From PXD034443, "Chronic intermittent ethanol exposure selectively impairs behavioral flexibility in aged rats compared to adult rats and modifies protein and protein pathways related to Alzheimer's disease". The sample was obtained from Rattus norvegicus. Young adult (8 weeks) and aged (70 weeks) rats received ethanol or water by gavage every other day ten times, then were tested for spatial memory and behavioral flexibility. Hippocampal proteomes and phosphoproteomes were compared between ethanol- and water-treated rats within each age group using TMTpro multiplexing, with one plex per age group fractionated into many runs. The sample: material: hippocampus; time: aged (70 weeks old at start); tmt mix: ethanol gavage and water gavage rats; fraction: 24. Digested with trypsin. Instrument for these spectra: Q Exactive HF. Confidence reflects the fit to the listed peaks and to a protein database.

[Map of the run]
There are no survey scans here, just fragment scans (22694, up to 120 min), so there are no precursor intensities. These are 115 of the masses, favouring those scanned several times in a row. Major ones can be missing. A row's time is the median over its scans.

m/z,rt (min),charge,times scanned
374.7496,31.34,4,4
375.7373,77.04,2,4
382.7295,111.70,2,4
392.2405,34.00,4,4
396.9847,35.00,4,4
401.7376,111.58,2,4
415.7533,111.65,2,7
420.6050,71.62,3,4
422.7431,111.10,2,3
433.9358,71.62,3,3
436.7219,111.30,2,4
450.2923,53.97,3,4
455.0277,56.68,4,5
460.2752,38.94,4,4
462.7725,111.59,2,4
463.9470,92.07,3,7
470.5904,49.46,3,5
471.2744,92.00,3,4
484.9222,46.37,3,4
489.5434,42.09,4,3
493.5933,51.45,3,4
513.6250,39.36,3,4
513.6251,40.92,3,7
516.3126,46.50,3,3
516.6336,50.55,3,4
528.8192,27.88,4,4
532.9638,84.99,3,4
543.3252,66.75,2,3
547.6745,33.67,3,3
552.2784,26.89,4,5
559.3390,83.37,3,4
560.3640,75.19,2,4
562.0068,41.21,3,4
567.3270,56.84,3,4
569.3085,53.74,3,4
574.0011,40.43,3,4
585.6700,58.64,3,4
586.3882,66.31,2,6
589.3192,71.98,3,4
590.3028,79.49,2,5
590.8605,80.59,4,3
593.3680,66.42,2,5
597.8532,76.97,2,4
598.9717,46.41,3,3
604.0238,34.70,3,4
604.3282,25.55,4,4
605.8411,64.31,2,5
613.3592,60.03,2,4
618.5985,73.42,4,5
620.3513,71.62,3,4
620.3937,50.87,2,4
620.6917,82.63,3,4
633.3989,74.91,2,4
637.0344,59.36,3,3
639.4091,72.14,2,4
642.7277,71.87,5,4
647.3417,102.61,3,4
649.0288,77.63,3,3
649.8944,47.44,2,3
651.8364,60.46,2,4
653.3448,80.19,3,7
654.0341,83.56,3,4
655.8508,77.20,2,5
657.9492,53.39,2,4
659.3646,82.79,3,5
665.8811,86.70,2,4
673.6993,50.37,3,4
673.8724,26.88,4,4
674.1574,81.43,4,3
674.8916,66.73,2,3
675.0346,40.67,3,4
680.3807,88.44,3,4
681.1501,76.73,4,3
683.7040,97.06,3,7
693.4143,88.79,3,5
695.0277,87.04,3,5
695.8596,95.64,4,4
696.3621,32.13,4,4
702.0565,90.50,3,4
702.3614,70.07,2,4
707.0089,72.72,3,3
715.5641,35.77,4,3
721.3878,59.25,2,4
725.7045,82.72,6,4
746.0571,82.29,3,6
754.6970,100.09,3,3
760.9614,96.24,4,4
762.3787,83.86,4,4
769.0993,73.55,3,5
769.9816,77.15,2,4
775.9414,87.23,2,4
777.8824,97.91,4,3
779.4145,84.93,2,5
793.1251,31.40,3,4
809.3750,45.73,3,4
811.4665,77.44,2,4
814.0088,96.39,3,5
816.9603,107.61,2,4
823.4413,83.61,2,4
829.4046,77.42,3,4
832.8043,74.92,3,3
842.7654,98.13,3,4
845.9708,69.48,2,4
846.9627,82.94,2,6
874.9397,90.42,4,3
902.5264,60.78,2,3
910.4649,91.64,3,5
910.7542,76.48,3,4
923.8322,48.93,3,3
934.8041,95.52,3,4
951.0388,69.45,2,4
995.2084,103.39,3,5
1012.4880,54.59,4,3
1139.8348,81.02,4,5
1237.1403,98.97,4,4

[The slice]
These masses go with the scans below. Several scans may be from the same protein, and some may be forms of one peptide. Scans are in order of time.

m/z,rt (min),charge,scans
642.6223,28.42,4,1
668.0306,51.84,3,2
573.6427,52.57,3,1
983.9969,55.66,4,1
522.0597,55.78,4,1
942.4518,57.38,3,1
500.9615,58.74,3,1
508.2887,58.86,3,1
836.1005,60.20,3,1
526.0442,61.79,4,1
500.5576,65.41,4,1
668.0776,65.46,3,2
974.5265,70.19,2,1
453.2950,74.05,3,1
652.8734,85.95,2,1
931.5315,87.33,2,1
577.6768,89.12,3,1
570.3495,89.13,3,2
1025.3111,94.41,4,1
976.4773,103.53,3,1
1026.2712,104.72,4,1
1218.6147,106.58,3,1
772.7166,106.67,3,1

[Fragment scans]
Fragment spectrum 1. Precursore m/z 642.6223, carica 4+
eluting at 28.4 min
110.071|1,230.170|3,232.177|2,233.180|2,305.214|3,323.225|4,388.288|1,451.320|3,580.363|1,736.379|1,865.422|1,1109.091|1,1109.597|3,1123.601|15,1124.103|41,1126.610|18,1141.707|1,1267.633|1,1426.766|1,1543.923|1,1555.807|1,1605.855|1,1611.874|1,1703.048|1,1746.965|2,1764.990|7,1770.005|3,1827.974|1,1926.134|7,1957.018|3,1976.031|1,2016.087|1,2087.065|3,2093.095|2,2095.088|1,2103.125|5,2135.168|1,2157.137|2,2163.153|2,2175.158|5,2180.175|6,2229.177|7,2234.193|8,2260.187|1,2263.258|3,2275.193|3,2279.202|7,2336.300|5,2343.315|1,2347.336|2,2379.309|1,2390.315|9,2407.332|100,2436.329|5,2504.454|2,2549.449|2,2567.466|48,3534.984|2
Peptide: (tmtpro)-SSQEEK(tmtpro)EEK(tmtpro)EK(tmtpro)
Confidence in the match: fairly confident
From: Nuclear receptor co-repressor 2 (Ncor2, A0A0G2JU91)
Fragment ions: 305.214 = intact tag, 451.320 = y1, 580.363 = y2, 736.379 = b4, 865.422 = b5, 1141.707 = y4, 1426.766 = b7, 1555.807 = b8, 1703.048 = y6, 2567.466 = precursor

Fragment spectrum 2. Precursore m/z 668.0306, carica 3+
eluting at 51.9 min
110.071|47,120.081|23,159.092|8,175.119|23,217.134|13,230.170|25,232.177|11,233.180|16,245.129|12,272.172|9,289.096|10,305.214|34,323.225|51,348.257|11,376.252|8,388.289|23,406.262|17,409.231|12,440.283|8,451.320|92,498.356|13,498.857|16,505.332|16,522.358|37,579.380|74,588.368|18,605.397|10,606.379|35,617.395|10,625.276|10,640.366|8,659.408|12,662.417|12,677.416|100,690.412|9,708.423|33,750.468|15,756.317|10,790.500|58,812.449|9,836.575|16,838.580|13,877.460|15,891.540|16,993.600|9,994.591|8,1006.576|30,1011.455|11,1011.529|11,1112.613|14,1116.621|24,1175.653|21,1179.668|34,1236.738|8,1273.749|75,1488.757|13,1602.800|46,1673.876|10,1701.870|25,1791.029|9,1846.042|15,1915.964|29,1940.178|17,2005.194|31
Peptide: (tmtpro)-TVTALTDC(cam)QEGAK(tmtpro)
Confidence in the match: confident
From: Neuritin (Nrn1, O08957)
Fragment ions: 305.214 = intact tag, 406.262 = b1, 451.320 = y1, 505.332 = b2, 522.358 = y2, 579.380 = y3, 588.368 = b3-18, 606.379 = b3, 659.408 = b4-18, 677.416 = b4, 690.412 = y4-18, 708.423 = y4, 790.500 = b5, 891.540 = b6, 1006.576 = b7

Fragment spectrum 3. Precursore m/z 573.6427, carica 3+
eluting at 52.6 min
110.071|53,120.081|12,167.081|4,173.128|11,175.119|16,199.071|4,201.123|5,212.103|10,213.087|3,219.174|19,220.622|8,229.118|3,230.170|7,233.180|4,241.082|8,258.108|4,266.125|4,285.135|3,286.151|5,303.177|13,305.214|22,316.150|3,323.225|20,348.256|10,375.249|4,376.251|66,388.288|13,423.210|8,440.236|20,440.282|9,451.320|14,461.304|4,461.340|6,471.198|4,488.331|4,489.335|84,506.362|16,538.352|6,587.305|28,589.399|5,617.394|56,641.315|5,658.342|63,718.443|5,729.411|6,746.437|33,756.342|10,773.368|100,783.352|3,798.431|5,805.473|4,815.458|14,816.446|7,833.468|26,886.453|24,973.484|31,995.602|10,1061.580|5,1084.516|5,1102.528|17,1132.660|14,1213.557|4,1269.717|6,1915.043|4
Peptide: (tmtpro)-ALQESIDAFHQR
Confidence in the match: confident
From: FYVE, RhoGEF and PH domain-containing protein 4 (Fgd4, O88387)
Fragment ions: 110.071 = imm. H, 120.081 = imm. F, 173.128 = internal SI-28, 175.119 = y1, 201.123 = internal SI, 220.622 = y3^2, 229.118 = internal ID, 258.108 = internal QE, 266.125 = internal HQ, 285.135 = internal FH, 286.151 = y2-17, 303.177 = y2, 305.214 = intact tag, 316.150 = internal SID, 348.256 = a1, 376.251 = b1, 423.210 = y3-17, 440.236 = y3, 461.340 = a2, 471.198 = internal DAFH, 489.335 = b2, 587.305 = y4, 589.399 = a3, 617.394 = b3, 641.315 = y5-17, 658.342 = y5, 718.443 = a4, 729.411 = b4-17, 746.437 = b4, 756.342 = y6-17, 773.368 = y6, 805.473 = a5, 815.458 = b5-18, 816.446 = b5-17, 833.468 = b5, 886.453 = y7, 973.484 = y8, 1061.580 = b7, 1084.516 = y9-18, 1102.528 = y9, 1213.557 = y10-17

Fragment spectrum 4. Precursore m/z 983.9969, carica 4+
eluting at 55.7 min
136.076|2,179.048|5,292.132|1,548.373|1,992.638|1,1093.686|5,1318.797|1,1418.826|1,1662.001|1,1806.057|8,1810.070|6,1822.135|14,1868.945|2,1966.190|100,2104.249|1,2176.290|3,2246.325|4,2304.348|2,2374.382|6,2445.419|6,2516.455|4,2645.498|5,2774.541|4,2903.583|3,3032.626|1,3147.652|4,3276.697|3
Peptide: (tmtpro)-K(tmtpro)SPATPQAK(tmtpro)PEGAAGAAAEEEEDEYSGGLC(cam)
Confidence in the match: fairly confident
From: Gamma-soluble NSF attachment protein (Napg, A6IXL2)
Fragment ions: 136.076 = imm. Y, 179.048 = y1, 292.132 = y2, 992.638 = b4, 1093.686 = b5, 1318.797 = b7, 1822.135 = b9, 1868.945 = b29-18^2, 2176.290 = b13, 2304.348 = b15

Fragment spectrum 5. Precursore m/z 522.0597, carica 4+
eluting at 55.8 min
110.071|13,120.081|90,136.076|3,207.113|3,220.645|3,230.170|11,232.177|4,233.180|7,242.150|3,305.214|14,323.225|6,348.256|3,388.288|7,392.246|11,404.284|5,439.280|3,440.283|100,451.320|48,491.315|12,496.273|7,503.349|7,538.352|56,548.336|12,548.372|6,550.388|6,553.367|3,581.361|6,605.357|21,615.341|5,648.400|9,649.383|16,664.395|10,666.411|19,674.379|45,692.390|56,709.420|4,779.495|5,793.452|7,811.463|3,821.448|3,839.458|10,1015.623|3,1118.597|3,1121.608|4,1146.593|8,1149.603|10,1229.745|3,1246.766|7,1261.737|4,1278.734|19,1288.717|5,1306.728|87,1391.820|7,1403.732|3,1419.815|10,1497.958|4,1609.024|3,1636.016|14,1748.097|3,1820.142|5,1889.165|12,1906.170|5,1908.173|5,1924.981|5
Peptide: no reliable match

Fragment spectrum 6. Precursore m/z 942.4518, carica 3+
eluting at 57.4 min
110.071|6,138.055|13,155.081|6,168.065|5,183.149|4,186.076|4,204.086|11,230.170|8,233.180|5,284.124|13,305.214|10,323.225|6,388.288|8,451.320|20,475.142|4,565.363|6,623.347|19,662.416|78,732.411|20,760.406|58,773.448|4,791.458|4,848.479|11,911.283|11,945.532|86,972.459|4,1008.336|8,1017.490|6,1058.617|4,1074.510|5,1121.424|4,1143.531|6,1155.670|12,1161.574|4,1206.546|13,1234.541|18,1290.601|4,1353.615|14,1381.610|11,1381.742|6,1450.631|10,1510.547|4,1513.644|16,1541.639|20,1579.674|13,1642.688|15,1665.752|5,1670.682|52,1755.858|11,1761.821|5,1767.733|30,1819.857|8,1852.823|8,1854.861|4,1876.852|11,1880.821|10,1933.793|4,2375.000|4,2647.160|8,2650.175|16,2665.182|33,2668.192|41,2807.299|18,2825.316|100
Peptide: (tmtpro)-GFNHPC(cam)GC(cam)FC(cam)EPLPGEPNK(tmtpro)
Confidence in the match: confident
From: StAR-related lipid transfer domain containing 5 (Stard5, A0ABK0LUE0)
Fragment ions: 110.071 = imm. H, 155.081 = internal PG, 284.124 = internal PGE, 305.214 = intact tag, 451.320 = y1, 475.142 = internal PC(cam)GC(cam), 565.363 = y2, 623.347 = b3, 662.416 = y3, 732.411 = a4, 760.406 = b4, 773.448 = y4-18, 791.458 = y4, 848.479 = y5, 945.532 = y6, 1017.490 = b6, 1058.617 = y7, 1074.510 = b7, 1155.670 = y8, 1206.546 = a8, 1234.541 = b8, 1353.615 = a9, 1381.610 = b9, 1513.644 = a10, 1541.639 = b10, 1642.688 = a11, 1670.682 = b11, 1767.733 = b12, 1852.823 = a13, 1880.821 = b13

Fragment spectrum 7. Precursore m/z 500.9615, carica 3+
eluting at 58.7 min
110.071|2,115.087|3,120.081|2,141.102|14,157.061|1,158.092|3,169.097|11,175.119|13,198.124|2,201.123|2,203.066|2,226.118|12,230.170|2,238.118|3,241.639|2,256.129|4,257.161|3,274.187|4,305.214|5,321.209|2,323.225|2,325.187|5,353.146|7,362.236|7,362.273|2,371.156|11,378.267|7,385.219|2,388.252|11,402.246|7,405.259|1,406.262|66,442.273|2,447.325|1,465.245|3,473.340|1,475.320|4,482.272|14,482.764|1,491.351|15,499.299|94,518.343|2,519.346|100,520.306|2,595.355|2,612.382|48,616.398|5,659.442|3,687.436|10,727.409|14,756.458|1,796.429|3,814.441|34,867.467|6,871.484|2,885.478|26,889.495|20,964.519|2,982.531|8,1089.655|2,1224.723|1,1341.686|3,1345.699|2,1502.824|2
Peptide: (tmtpro)-TIPASDLPQVR
Confidence in the match: confident
From: Unconventional myosin-Id (Myo1d, Q63357)
Fragment ions: 141.102 = internal PA-28, 158.092 = y1-17, 169.097 = internal PA, 175.119 = y1, 198.124 = internal PQ-28, 203.066 = internal SD, 226.118 = internal PQ, 238.118 = internal PAS-18, 241.639 = y4-17^2, 256.129 = internal PAS, 257.161 = y2-17, 274.187 = y2, 305.214 = intact tag, 325.187 = internal PQV, 371.156 = internal PASD, 378.267 = a1, 385.219 = y3-17, 402.246 = y3, 406.262 = b1, 482.272 = y4-17, 482.764 = y9-18^2, 491.351 = a2, 499.299 = y4, 519.346 = b2, 595.355 = y5-17, 612.382 = y5, 616.398 = b3, 659.442 = a4, 687.436 = b4, 727.409 = y6, 756.458 = b5-18, 796.429 = y7-18, 814.441 = y7, 867.467 = y8-18, 871.484 = b6-18, 885.478 = y8, 889.495 = b6, 964.519 = y9-18, 982.531 = y9

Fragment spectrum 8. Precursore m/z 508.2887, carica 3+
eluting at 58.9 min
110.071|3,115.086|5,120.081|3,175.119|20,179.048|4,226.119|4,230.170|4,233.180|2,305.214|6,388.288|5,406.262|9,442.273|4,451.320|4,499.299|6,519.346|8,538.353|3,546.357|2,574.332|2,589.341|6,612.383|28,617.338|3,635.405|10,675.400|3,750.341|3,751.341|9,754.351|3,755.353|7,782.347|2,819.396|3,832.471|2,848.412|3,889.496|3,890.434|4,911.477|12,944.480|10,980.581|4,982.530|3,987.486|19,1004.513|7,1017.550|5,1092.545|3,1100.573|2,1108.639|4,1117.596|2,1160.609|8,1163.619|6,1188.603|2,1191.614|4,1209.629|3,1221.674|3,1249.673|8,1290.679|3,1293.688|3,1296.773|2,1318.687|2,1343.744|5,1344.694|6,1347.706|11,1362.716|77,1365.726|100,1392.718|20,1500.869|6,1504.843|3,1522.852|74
Relative to scan 7, the neutral mass is about 21.98 Da heavier. Recurring here: that scan's b1, b2, y1, y4 and y5. Moved by the same mass: scan 7's b6 to 911.477, y9 to 1004.513.
Peptide: (tmtpro)-TIPASDLPQVR and a sodium ion in place of a proton (+21.982 Da), position not fixed by the fragments
Confidence in the match: fairly confident
From: Unconventional myosin-Id (Myo1d, Q63357)
Fragment ions: 175.119 = y1, 305.214 = intact tag, 406.262 = b1, 499.299 = y4, 519.346 = b2, 612.383 = y5, 819.396 = y7-17, 890.434 = y8-17, 911.477 = b6, 987.486 = y9-17, 1004.513 = y9, 1100.573 = y10-17, 1117.596 = y10, 1221.674 = a9, 1249.673 = b9, 1522.852 = precursor

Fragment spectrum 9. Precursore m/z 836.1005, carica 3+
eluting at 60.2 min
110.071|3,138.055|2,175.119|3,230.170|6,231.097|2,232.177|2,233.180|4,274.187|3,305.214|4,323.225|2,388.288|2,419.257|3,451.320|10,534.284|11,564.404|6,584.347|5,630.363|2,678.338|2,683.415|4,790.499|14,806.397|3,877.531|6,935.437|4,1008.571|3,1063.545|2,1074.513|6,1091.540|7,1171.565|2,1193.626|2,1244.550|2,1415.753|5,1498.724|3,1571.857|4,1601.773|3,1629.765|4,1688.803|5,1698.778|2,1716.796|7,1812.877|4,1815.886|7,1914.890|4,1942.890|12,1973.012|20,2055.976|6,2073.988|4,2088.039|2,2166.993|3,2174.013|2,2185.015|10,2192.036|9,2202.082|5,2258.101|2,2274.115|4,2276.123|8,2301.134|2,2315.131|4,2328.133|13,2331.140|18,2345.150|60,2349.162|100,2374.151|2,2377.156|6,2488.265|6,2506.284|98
Peptide: (tmtpro)-NDGSQERPYFMSPELK(tmtpro)
Confidence in the match: confident
From: Choline transporter-like protein (Slc44a2, A0A8L2QQY0)
Fragment ions: 305.214 = intact tag, 419.257 = b1, 451.320 = y1, 534.284 = b2, 564.404 = y2, 678.338 = b4, 790.499 = y4, 806.397 = b5, 877.531 = y5, 935.437 = b6, 1008.571 = y6, 1063.545 = a7, 1074.513 = b7-17, 1091.540 = b7, 1171.565 = b8-17, 1415.753 = y9, 1498.724 = b10, 1571.857 = y10, 1601.773 = a11, 1629.765 = b11, 1688.803 = a12, 1698.778 = b12-18, 1716.796 = b12, 1914.890 = a14, 1942.890 = b14, 1973.012 = y14, 2055.976 = b15, 2088.039 = y15, 2506.284 = precursor

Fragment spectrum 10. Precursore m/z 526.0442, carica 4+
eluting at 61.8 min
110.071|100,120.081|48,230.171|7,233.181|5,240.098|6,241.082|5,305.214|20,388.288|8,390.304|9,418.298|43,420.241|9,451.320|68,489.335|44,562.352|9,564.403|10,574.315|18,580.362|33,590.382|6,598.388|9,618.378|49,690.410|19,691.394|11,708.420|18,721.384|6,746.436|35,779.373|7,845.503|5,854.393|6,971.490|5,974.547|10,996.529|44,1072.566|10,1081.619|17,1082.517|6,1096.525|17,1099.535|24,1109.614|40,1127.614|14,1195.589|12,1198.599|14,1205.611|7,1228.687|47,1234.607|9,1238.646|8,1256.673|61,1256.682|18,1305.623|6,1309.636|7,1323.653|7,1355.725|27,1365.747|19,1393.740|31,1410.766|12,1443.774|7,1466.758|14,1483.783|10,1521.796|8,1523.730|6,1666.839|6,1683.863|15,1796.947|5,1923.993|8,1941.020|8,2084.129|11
Peptide: unidentified

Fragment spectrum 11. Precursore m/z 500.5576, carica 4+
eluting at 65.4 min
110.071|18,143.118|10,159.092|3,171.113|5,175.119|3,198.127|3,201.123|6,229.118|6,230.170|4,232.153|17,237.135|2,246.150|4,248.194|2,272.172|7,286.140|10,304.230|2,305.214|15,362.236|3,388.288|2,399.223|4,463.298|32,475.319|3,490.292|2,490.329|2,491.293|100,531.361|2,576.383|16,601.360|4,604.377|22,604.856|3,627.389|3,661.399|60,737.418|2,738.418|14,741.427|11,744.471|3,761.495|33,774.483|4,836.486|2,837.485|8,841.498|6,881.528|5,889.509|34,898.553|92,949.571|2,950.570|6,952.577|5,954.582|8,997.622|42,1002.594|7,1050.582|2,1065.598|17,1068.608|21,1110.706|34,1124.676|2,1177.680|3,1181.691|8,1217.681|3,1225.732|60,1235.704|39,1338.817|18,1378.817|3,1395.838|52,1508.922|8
Peptide: (tmtpro)-WIGLDLVHGK(tmtpro)PR
Confidence in the match: confident
From: T-complex protein 1 subunit alpha (Tcp1, P28480)
Fragment ions: 110.071 = imm. H, 143.118 = internal IG-28, 159.092 = imm. W, 171.113 = internal IG, 175.119 = y1, 201.123 = internal LD-28, 229.118 = internal LD, 237.135 = internal VH, 272.172 = y2, 286.140 = internal GLD, 305.214 = intact tag, 399.223 = internal IGLD, 463.298 = a1, 490.329 = internal GK(tmtpro), 491.293 = b1, 576.383 = a2, 604.377 = b2, 604.856 = y8-17^2, 627.389 = internal HGK(tmtpro), 661.399 = b3, 744.471 = y4-17, 761.495 = y4, 774.483 = b4, 881.528 = y5-17, 889.509 = b5, 898.553 = y5, 997.622 = y6, 1002.594 = b6, 1110.706 = y7, 1225.732 = y8, 1338.817 = y9, 1378.817 = y10-17, 1395.838 = y10, 1508.922 = y11

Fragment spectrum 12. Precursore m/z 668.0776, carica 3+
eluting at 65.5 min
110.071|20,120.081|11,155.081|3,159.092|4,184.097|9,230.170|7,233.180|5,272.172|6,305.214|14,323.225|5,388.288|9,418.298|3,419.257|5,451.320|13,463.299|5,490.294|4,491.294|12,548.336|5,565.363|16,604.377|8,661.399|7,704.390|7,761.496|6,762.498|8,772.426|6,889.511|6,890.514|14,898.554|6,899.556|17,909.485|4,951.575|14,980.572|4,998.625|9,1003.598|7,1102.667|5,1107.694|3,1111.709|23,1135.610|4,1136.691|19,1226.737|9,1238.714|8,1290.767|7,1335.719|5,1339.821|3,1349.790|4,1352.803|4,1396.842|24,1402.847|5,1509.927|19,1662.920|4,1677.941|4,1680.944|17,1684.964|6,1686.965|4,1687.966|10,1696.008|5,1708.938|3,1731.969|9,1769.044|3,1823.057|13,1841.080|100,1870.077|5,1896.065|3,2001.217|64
Peptide: (tmtpro)-WIGLDLVHGK(tmtpro)PR as its M+3 isotope
Confidence in the match: fairly confident
From: T-complex protein 1 subunit alpha (Tcp1, P28480)
Fragment ions: 110.071 = imm. H, 159.092 = imm. W, 272.172 = y2, 305.214 = intact tag, 463.299 = a1, 491.294 = b1, 604.377 = b2, 661.399 = b3, 761.496 = y4, 762.498 = y4+i, 889.511 = b5, 890.514 = b5+i, 898.554 = y5, 899.556 = y5+i, 1238.714 = b8

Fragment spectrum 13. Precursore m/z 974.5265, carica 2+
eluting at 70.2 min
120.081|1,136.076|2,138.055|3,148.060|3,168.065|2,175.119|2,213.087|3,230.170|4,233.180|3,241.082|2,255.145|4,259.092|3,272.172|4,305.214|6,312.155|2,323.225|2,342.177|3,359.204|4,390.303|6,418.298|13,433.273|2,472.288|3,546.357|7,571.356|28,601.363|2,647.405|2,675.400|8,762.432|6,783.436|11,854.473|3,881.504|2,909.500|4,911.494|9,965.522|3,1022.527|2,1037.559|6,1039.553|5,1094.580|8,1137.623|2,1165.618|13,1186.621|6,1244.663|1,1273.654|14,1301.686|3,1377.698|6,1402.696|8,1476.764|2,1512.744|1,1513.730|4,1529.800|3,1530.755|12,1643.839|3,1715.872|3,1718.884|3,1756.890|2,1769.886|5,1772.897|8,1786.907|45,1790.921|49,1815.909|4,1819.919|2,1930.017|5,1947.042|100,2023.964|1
Peptide: (tmtpro)-LQESFQGAPDVISPR
Confidence in the match: confident
From: Tripartite motif-containing protein 46 (Trim46, A0A0G2JXN2)
Fragment ions: 120.081 = imm. F, 175.119 = y1, 213.087 = internal PD, 255.145 = y2-17, 272.172 = y2, 305.214 = intact tag, 312.155 = internal PDV, 342.177 = y3-17, 359.204 = y3, 390.303 = a1, 418.298 = b1, 472.288 = y4, 546.357 = b2, 571.356 = y5, 647.405 = a3, 675.400 = b3, 762.432 = b4, 783.436 = y7, 854.473 = y8, 881.504 = a5, 909.500 = b5, 911.494 = y9, 965.522 = precursor-18^2, 1022.527 = y10-17, 1037.559 = b6, 1039.553 = y10, 1094.580 = b7, 1137.623 = a8, 1165.618 = b8, 1186.621 = y11, 1244.663 = b9-18, 1273.654 = y12, 1377.698 = b10, 1402.696 = y13, 1476.764 = b11, 1512.744 = y14-18, 1513.730 = y14-17, 1530.755 = y14

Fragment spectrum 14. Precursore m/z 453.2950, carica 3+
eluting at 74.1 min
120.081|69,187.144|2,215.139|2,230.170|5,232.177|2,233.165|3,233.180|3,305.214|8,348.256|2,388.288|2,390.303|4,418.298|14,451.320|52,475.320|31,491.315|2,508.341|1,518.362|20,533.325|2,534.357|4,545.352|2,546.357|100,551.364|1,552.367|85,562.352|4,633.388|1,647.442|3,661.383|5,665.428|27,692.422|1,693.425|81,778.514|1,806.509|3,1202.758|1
Peptide: (tmtpro)-LGAFITK(tmtpro)
Confidence in the match: confident
From: Regulating synaptic membrane exocytosis protein 1 (Rims1, Q9JIR4)
Fragment ions: 120.081 = imm. F, 187.144 = internal IT-28, 215.139 = internal IT, 305.214 = intact tag, 390.303 = a1, 418.298 = b1, 451.320 = y1, 475.320 = b2, 518.362 = a3, 534.357 = y2-18, 546.357 = b3, 552.367 = y2, 647.442 = y3-18, 665.428 = a4, 693.425 = b4, 778.514 = a5, 806.509 = b5

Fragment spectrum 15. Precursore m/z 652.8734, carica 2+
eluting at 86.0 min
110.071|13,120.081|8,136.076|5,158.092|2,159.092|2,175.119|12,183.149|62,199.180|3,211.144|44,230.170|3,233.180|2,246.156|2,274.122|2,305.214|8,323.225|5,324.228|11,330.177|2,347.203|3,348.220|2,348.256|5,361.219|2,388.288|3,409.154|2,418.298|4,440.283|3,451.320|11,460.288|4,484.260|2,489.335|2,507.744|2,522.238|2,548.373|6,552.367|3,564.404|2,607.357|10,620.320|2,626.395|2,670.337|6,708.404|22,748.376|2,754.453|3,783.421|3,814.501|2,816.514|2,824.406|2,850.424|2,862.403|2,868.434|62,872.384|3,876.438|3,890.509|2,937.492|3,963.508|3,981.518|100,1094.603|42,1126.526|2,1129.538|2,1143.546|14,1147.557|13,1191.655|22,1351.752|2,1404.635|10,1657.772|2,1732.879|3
Peptide: IPILC(cam)TFLTAR
Confidence in the match: confident
From: Neurochondrin (Ncdn, O35095)
Fragment ions: 120.081 = imm. F, 158.092 = y1-17, 175.119 = y1, 183.149 = a2, 211.144 = b2, 246.156 = y2, 274.122 = internal LC(cam), 324.228 = b3, 330.177 = y3-17, 347.203 = y3, 409.154 = internal C(cam)TF, 460.288 = y4, 484.260 = internal PILC(cam), 522.238 = internal LC(cam)TF, 607.357 = y5, 708.404 = y6, 850.424 = y7-18, 868.434 = y7, 963.508 = y8-18, 981.518 = y8, 1094.603 = y9, 1191.655 = y10

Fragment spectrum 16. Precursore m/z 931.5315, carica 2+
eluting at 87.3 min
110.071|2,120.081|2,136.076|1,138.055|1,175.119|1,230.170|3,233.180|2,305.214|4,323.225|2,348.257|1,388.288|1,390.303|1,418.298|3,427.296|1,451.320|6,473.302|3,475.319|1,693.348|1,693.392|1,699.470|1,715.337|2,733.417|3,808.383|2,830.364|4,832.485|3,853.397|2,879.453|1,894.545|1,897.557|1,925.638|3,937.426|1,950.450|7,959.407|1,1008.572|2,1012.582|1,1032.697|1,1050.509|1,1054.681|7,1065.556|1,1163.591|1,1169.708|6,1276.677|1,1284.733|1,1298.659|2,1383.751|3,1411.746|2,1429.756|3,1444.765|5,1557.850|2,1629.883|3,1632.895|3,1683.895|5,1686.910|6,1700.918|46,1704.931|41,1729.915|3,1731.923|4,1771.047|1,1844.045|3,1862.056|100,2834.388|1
Peptide: no peptide assigned

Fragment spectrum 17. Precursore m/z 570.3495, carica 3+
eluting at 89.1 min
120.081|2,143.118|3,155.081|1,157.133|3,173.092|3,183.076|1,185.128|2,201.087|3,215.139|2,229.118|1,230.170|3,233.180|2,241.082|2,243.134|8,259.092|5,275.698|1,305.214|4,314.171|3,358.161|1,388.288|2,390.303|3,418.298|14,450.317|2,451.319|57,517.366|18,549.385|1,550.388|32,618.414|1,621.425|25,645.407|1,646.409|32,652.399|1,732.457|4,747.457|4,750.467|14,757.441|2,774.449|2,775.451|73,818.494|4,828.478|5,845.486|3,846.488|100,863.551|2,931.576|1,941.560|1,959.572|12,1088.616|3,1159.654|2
Peptide: (tmtpro)-IVEEALEAVK(tmtpro)
Confidence in the match: confident
From: Catenin alpha-2 (Ctnna2, A0ABK0LFY4)
Fragment ions: 157.133 = internal AL-28, 173.092 = internal EA-28, 183.076 = internal EA-18, 185.128 = internal AL, 201.087 = internal EA, 215.139 = internal LE-28, 229.118 = internal VE, 241.082 = internal EE-18, 243.134 = internal LE, 259.092 = internal EE, 275.698 = y2^2, 305.214 = intact tag, 314.171 = internal EAL, 358.161 = internal VEE, 390.303 = a1, 418.298 = b1, 451.319 = y1, 517.366 = b2, 550.388 = y2, 618.414 = a3, 621.425 = y3, 646.409 = b3, 732.457 = y4-18, 747.457 = a4, 750.467 = y4, 757.441 = b4-18, 775.451 = b4, 818.494 = a5, 828.478 = b5-18, 846.488 = b5, 863.551 = y5, 931.576 = a6, 941.560 = b6-18, 959.572 = b6, 1088.616 = b7, 1159.654 = b8

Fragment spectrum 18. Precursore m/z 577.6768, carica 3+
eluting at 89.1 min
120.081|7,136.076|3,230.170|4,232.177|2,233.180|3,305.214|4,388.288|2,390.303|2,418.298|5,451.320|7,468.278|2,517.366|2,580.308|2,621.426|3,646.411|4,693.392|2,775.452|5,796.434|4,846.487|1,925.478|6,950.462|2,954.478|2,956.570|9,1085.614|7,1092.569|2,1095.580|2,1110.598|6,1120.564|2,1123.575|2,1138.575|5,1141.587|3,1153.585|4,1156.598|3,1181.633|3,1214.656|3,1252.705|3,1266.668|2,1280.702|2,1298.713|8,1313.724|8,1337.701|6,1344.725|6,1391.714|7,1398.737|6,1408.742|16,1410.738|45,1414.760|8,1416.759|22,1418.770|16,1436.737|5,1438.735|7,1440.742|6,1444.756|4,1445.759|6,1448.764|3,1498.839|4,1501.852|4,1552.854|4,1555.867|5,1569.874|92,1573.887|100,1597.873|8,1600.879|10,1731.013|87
Peptide: (tmtpro)-IVEEALEAVK(tmtpro) with a sodium ion in place of a proton (+21.982 Da); the site is not settled
Confidence in the match: tentative
From: Catenin alpha-2 (Ctnna2, A0ABK0LFY4), if the peptide is right
Fragment ions: 305.214 = intact tag, 390.303 = a1, 418.298 = b1, 451.320 = y1, 517.366 = b2, 621.426 = y3, 646.411 = b3, 775.452 = b4, 846.487 = b5, 956.570 = y6, 1085.614 = y7, 1110.598 = b7, 1181.633 = b8, 1214.656 = y8, 1252.705 = a9, 1280.702 = b9, 1313.724 = y9, 1731.013 = precursor

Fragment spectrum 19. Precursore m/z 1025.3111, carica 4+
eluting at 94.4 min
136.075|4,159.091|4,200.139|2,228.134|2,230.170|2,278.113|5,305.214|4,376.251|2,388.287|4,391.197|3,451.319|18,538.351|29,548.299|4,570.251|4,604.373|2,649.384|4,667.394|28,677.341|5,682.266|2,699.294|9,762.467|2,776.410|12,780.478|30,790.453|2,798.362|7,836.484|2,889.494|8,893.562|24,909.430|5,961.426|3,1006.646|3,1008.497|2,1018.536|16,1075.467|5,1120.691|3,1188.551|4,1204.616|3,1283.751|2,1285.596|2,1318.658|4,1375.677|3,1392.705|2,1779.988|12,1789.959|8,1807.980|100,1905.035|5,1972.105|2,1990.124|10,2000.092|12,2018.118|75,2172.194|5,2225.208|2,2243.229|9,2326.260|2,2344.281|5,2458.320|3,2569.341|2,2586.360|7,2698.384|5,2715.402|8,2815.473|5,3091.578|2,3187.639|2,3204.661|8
Peptide: (tmtpro)-AGDEVLEWNGK(tmtpro)PLPGATNEEVYNIILESK(tmtpro)
Confidence in the match: confident
From: Regulating synaptic membrane exocytosis protein 1 (Rims1, Q9JIR4)
Fragment ions: 136.075 = imm. Y, 159.091 = imm. W, 200.139 = internal NI-28, 228.134 = internal NI, 278.113 = internal YN, 305.214 = intact tag, 376.251 = b1, 391.197 = internal YNI, 451.319 = y1, 538.351 = y2, 548.299 = b3, 570.251 = internal PGATNE, 604.373 = internal NGK(tmtpro), 649.384 = y3-18, 667.394 = y3, 677.341 = b4, 762.467 = y4-18, 776.410 = b5, 780.478 = y4, 790.453 = internal WNGK(tmtpro), 889.494 = b6, 893.562 = y5, 1006.646 = y6, 1018.536 = b7, 1120.691 = y7, 1204.616 = b8, 1283.751 = y8, 1318.658 = b9, 1375.677 = b10, 1779.988 = a11, 1789.959 = b11-18, 1807.980 = b11, 1905.035 = b12, 1990.124 = a13, 2000.092 = b13-18, 2018.118 = b13, 2172.194 = b15, 2225.208 = b16-18, 2243.229 = b16, 2326.260 = b17-18, 2344.281 = b17, 2458.320 = b18, 2569.341 = b19-18, 2698.384 = b20-18, 2815.473 = b21, 3187.639 = b24-18

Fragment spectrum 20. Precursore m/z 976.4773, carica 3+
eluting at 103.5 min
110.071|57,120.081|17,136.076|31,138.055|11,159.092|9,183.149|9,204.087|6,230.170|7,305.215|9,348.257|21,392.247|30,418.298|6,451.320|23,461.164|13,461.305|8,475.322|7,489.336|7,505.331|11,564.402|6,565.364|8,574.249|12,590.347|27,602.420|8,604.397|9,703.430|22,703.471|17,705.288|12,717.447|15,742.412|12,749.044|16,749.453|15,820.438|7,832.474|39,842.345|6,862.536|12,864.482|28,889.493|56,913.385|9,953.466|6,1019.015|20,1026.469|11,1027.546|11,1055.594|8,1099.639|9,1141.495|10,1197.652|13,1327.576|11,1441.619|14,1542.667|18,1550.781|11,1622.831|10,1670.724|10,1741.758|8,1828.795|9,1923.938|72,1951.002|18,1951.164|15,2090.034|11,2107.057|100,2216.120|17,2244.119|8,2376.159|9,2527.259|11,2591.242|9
Peptide: no confident match

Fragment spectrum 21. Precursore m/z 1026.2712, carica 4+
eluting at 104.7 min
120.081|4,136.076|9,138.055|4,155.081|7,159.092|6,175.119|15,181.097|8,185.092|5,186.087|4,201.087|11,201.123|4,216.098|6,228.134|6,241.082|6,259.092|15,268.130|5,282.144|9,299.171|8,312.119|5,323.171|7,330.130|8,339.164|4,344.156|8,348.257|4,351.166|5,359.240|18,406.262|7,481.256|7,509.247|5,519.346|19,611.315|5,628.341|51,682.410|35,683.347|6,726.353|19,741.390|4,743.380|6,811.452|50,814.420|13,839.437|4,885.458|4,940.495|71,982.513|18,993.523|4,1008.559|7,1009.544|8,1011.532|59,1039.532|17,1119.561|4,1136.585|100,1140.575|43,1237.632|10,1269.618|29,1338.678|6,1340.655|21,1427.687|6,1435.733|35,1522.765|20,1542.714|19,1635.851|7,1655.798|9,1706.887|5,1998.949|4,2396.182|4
Peptide: (tmtpro)-TLYEEAEEASDISQQVANLAISPTTPGPAWPGDALR
Confidence in the match: confident
From: Neurochondrin (Ncdn, O35095)
Fragment ions: 136.076 = imm. Y, 155.081 = internal PG, 159.092 = imm. W, 175.119 = y1, 185.092 = internal SP, 186.087 = internal AN, 201.087 = internal EA, 201.123 = internal IS, 216.098 = internal SQ, 228.134 = internal QV, 241.082 = internal EE-18, 259.092 = internal EE, 299.171 = internal QVA, 312.119 = internal EEA-18, 323.171 = internal PGPA, 330.130 = internal EEA, 344.156 = internal SQQ, 359.240 = y3, 406.262 = b1, 509.247 = internal PGPAW, 519.346 = b2, 611.315 = y6-17, 628.341 = y6, 682.410 = b3, 811.452 = b4, 814.420 = y7, 885.458 = y8, 940.495 = b5, 982.513 = y9, 993.523 = b6-18, 1011.532 = b6, 1039.532 = y10, 1119.561 = y11-17, 1136.585 = y11, 1140.575 = b7, 1237.632 = y12, 1269.618 = b8, 1338.678 = y13, 1340.655 = b9, 1427.687 = b10, 1435.733 = y14, 1522.765 = y15, 1542.714 = b11, 1635.851 = y16, 1655.798 = b12, 1706.887 = y17, 1998.949 = b15, 2396.182 = b19

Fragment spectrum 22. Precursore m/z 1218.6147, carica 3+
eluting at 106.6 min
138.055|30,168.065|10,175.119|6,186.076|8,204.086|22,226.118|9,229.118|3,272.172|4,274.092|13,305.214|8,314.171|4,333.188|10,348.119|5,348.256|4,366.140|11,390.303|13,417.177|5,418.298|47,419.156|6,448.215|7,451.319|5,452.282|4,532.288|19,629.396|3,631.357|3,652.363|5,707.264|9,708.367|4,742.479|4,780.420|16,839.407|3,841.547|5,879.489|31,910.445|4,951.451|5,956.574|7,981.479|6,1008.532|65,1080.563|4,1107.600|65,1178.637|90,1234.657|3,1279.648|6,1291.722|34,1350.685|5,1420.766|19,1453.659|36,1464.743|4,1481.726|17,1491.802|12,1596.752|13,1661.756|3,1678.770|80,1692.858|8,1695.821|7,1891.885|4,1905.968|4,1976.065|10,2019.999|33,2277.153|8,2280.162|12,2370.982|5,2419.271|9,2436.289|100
Peptide: (tmtpro)-FAEQVEVAIEALSANVPQPFEENEFIDASR
Confidence in the match: confident
From: Catenin alpha-2 (Ctnna2, A0ABK0LFY4)
Fragment ions: 175.119 = y1, 226.118 = internal PQ, 229.118 = internal VE, 305.214 = intact tag, 314.171 = internal AIE, 333.188 = y3, 448.215 = y4, 452.282 = b1, 652.363 = b3, 708.367 = y6, 780.420 = b4, 879.489 = b5, 951.451 = y8, 1008.532 = b6, 1107.600 = b7, 1178.637 = b8, 1291.722 = b9, 1420.766 = b10, 1453.659 = y12, 1491.802 = b11, 1661.756 = y14-17, 1678.770 = y14, 1891.885 = y16, 1976.065 = b16

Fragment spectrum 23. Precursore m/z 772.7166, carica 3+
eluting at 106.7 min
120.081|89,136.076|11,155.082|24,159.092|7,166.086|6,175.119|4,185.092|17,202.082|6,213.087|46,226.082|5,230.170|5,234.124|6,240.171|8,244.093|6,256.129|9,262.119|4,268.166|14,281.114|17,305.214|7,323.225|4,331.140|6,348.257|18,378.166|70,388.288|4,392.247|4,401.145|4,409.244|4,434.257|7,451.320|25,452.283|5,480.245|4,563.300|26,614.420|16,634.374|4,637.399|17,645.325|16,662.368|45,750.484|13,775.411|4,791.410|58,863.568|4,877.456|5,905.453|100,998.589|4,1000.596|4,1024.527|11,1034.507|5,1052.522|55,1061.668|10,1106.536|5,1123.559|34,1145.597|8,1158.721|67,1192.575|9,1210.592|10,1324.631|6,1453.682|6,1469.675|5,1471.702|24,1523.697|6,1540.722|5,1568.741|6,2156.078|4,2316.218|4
Peptide: (tmtpro)-EEVENFASNFSLPGLPDF
Confidence in the match: confident
From: Serine hydroxymethyltransferase (Shmt1, Q6TXG7)
Fragment ions: 120.081 = imm. F, 155.082 = internal PG, 166.086 = y1, 185.092 = internal PD-28, 202.082 = internal SN, 213.087 = internal PD, 226.082 = internal EN-18, 234.124 = internal NF-28, 244.093 = internal EN, 262.119 = internal NF, 268.166 = internal LPG, 281.114 = y2, 305.214 = intact tag, 378.166 = y3, 434.257 = b1, 480.245 = internal PGLPD, 563.300 = b2, 634.374 = a3, 645.325 = y6, 662.368 = b3, 791.410 = b4, 877.456 = a5, 905.453 = b5, 1024.527 = a6, 1034.507 = b6-18, 1052.522 = b6, 1123.559 = b7, 1192.575 = b8-18, 1210.592 = b8, 1324.631 = b9, 1453.682 = b10-18, 1471.702 = b10, 1540.722 = b11-18

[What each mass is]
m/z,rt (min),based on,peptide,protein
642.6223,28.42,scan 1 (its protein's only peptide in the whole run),(tmtpro)-SSQEEK(tmtpro)EEK(tmtpro)EK(tmtpro),Ncor2 (rests on one peptide)
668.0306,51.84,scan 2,(tmtpro)-TVTALTDC(cam)QEGAK(tmtpro),Nrn1
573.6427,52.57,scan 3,(tmtpro)-ALQESIDAFHQR,Fgd4
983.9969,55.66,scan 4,(tmtpro)-K(tmtpro)SPATPQAK(tmtpro)PEGAAGAAAEEEEDEYSGGLC(cam),Napg
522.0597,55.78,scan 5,unlabelled,-
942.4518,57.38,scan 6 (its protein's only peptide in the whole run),(tmtpro)-GFNHPC(cam)GC(cam)FC(cam)EPLPGEPNK(tmtpro),Stard5 (rests on one peptide)
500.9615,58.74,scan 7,(tmtpro)-TIPASDLPQVR,Myo1d
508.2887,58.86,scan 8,(tmtpro)-TIPASDLPQVR + a sodium ion in place of a proton (+21.982 Da) (site open),Myo1d
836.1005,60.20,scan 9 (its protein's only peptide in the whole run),(tmtpro)-NDGSQERPYFMSPELK(tmtpro),Slc44a2 (rests on one peptide)
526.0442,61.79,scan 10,unlabelled,-
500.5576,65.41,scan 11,(tmtpro)-WIGLDLVHGK(tmtpro)PR,Tcp1
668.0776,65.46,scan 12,(tmtpro)-WIGLDLVHGK(tmtpro)PR as its M+3 isotope,Tcp1
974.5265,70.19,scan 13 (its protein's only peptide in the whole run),(tmtpro)-LQESFQGAPDVISPR,Trim46 (rests on one peptide)
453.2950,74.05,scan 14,(tmtpro)-LGAFITK(tmtpro),Rims1
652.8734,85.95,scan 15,IPILC(cam)TFLTAR,Ncdn
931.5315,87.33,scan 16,unlabelled,-
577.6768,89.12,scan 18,"(tmtpro)-IVEEALEAVK(tmtpro) plus a sodium ion in place of a proton (+21.982 Da), site not determined (only a guess)","Ctnna2, if the peptide is right"
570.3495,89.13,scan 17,(tmtpro)-IVEEALEAVK(tmtpro),Ctnna2
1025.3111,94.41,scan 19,(tmtpro)-AGDEVLEWNGK(tmtpro)PLPGATNEEVYNIILESK(tmtpro),Rims1
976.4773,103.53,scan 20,unlabelled,-
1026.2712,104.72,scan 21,(tmtpro)-TLYEEAEEASDISQQVANLAISPTTPGPAWPGDALR,Ncdn
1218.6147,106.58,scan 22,(tmtpro)-FAEQVEVAIEALSANVPQPFEENEFIDASR,Ctnna2
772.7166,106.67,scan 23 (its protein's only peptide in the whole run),(tmtpro)-EEVENFASNFSLPGLPDF,Shmt1 (rests on one peptide)

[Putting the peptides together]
- Scans 14 and 19: 2 peptides of Regulating synaptic membrane exocytosis protein 1 (Rims1, Q9JIR4). These scans cover residues 645-651 and 666-694 of its 1615 residues.
- Scans 15 and 21: 2 peptides of Neurochondrin (Ncdn, O35095). These scans cover residues 130-140 and 427-462 of its 729 residues.
- Scans 17 and 22: 2 peptides of Catenin alpha-2 (Ctnna2, A0ABK0LFY4). These scans cover residues 168-177 and 598-627 of its 966 residues. Scan 18 may belong here too.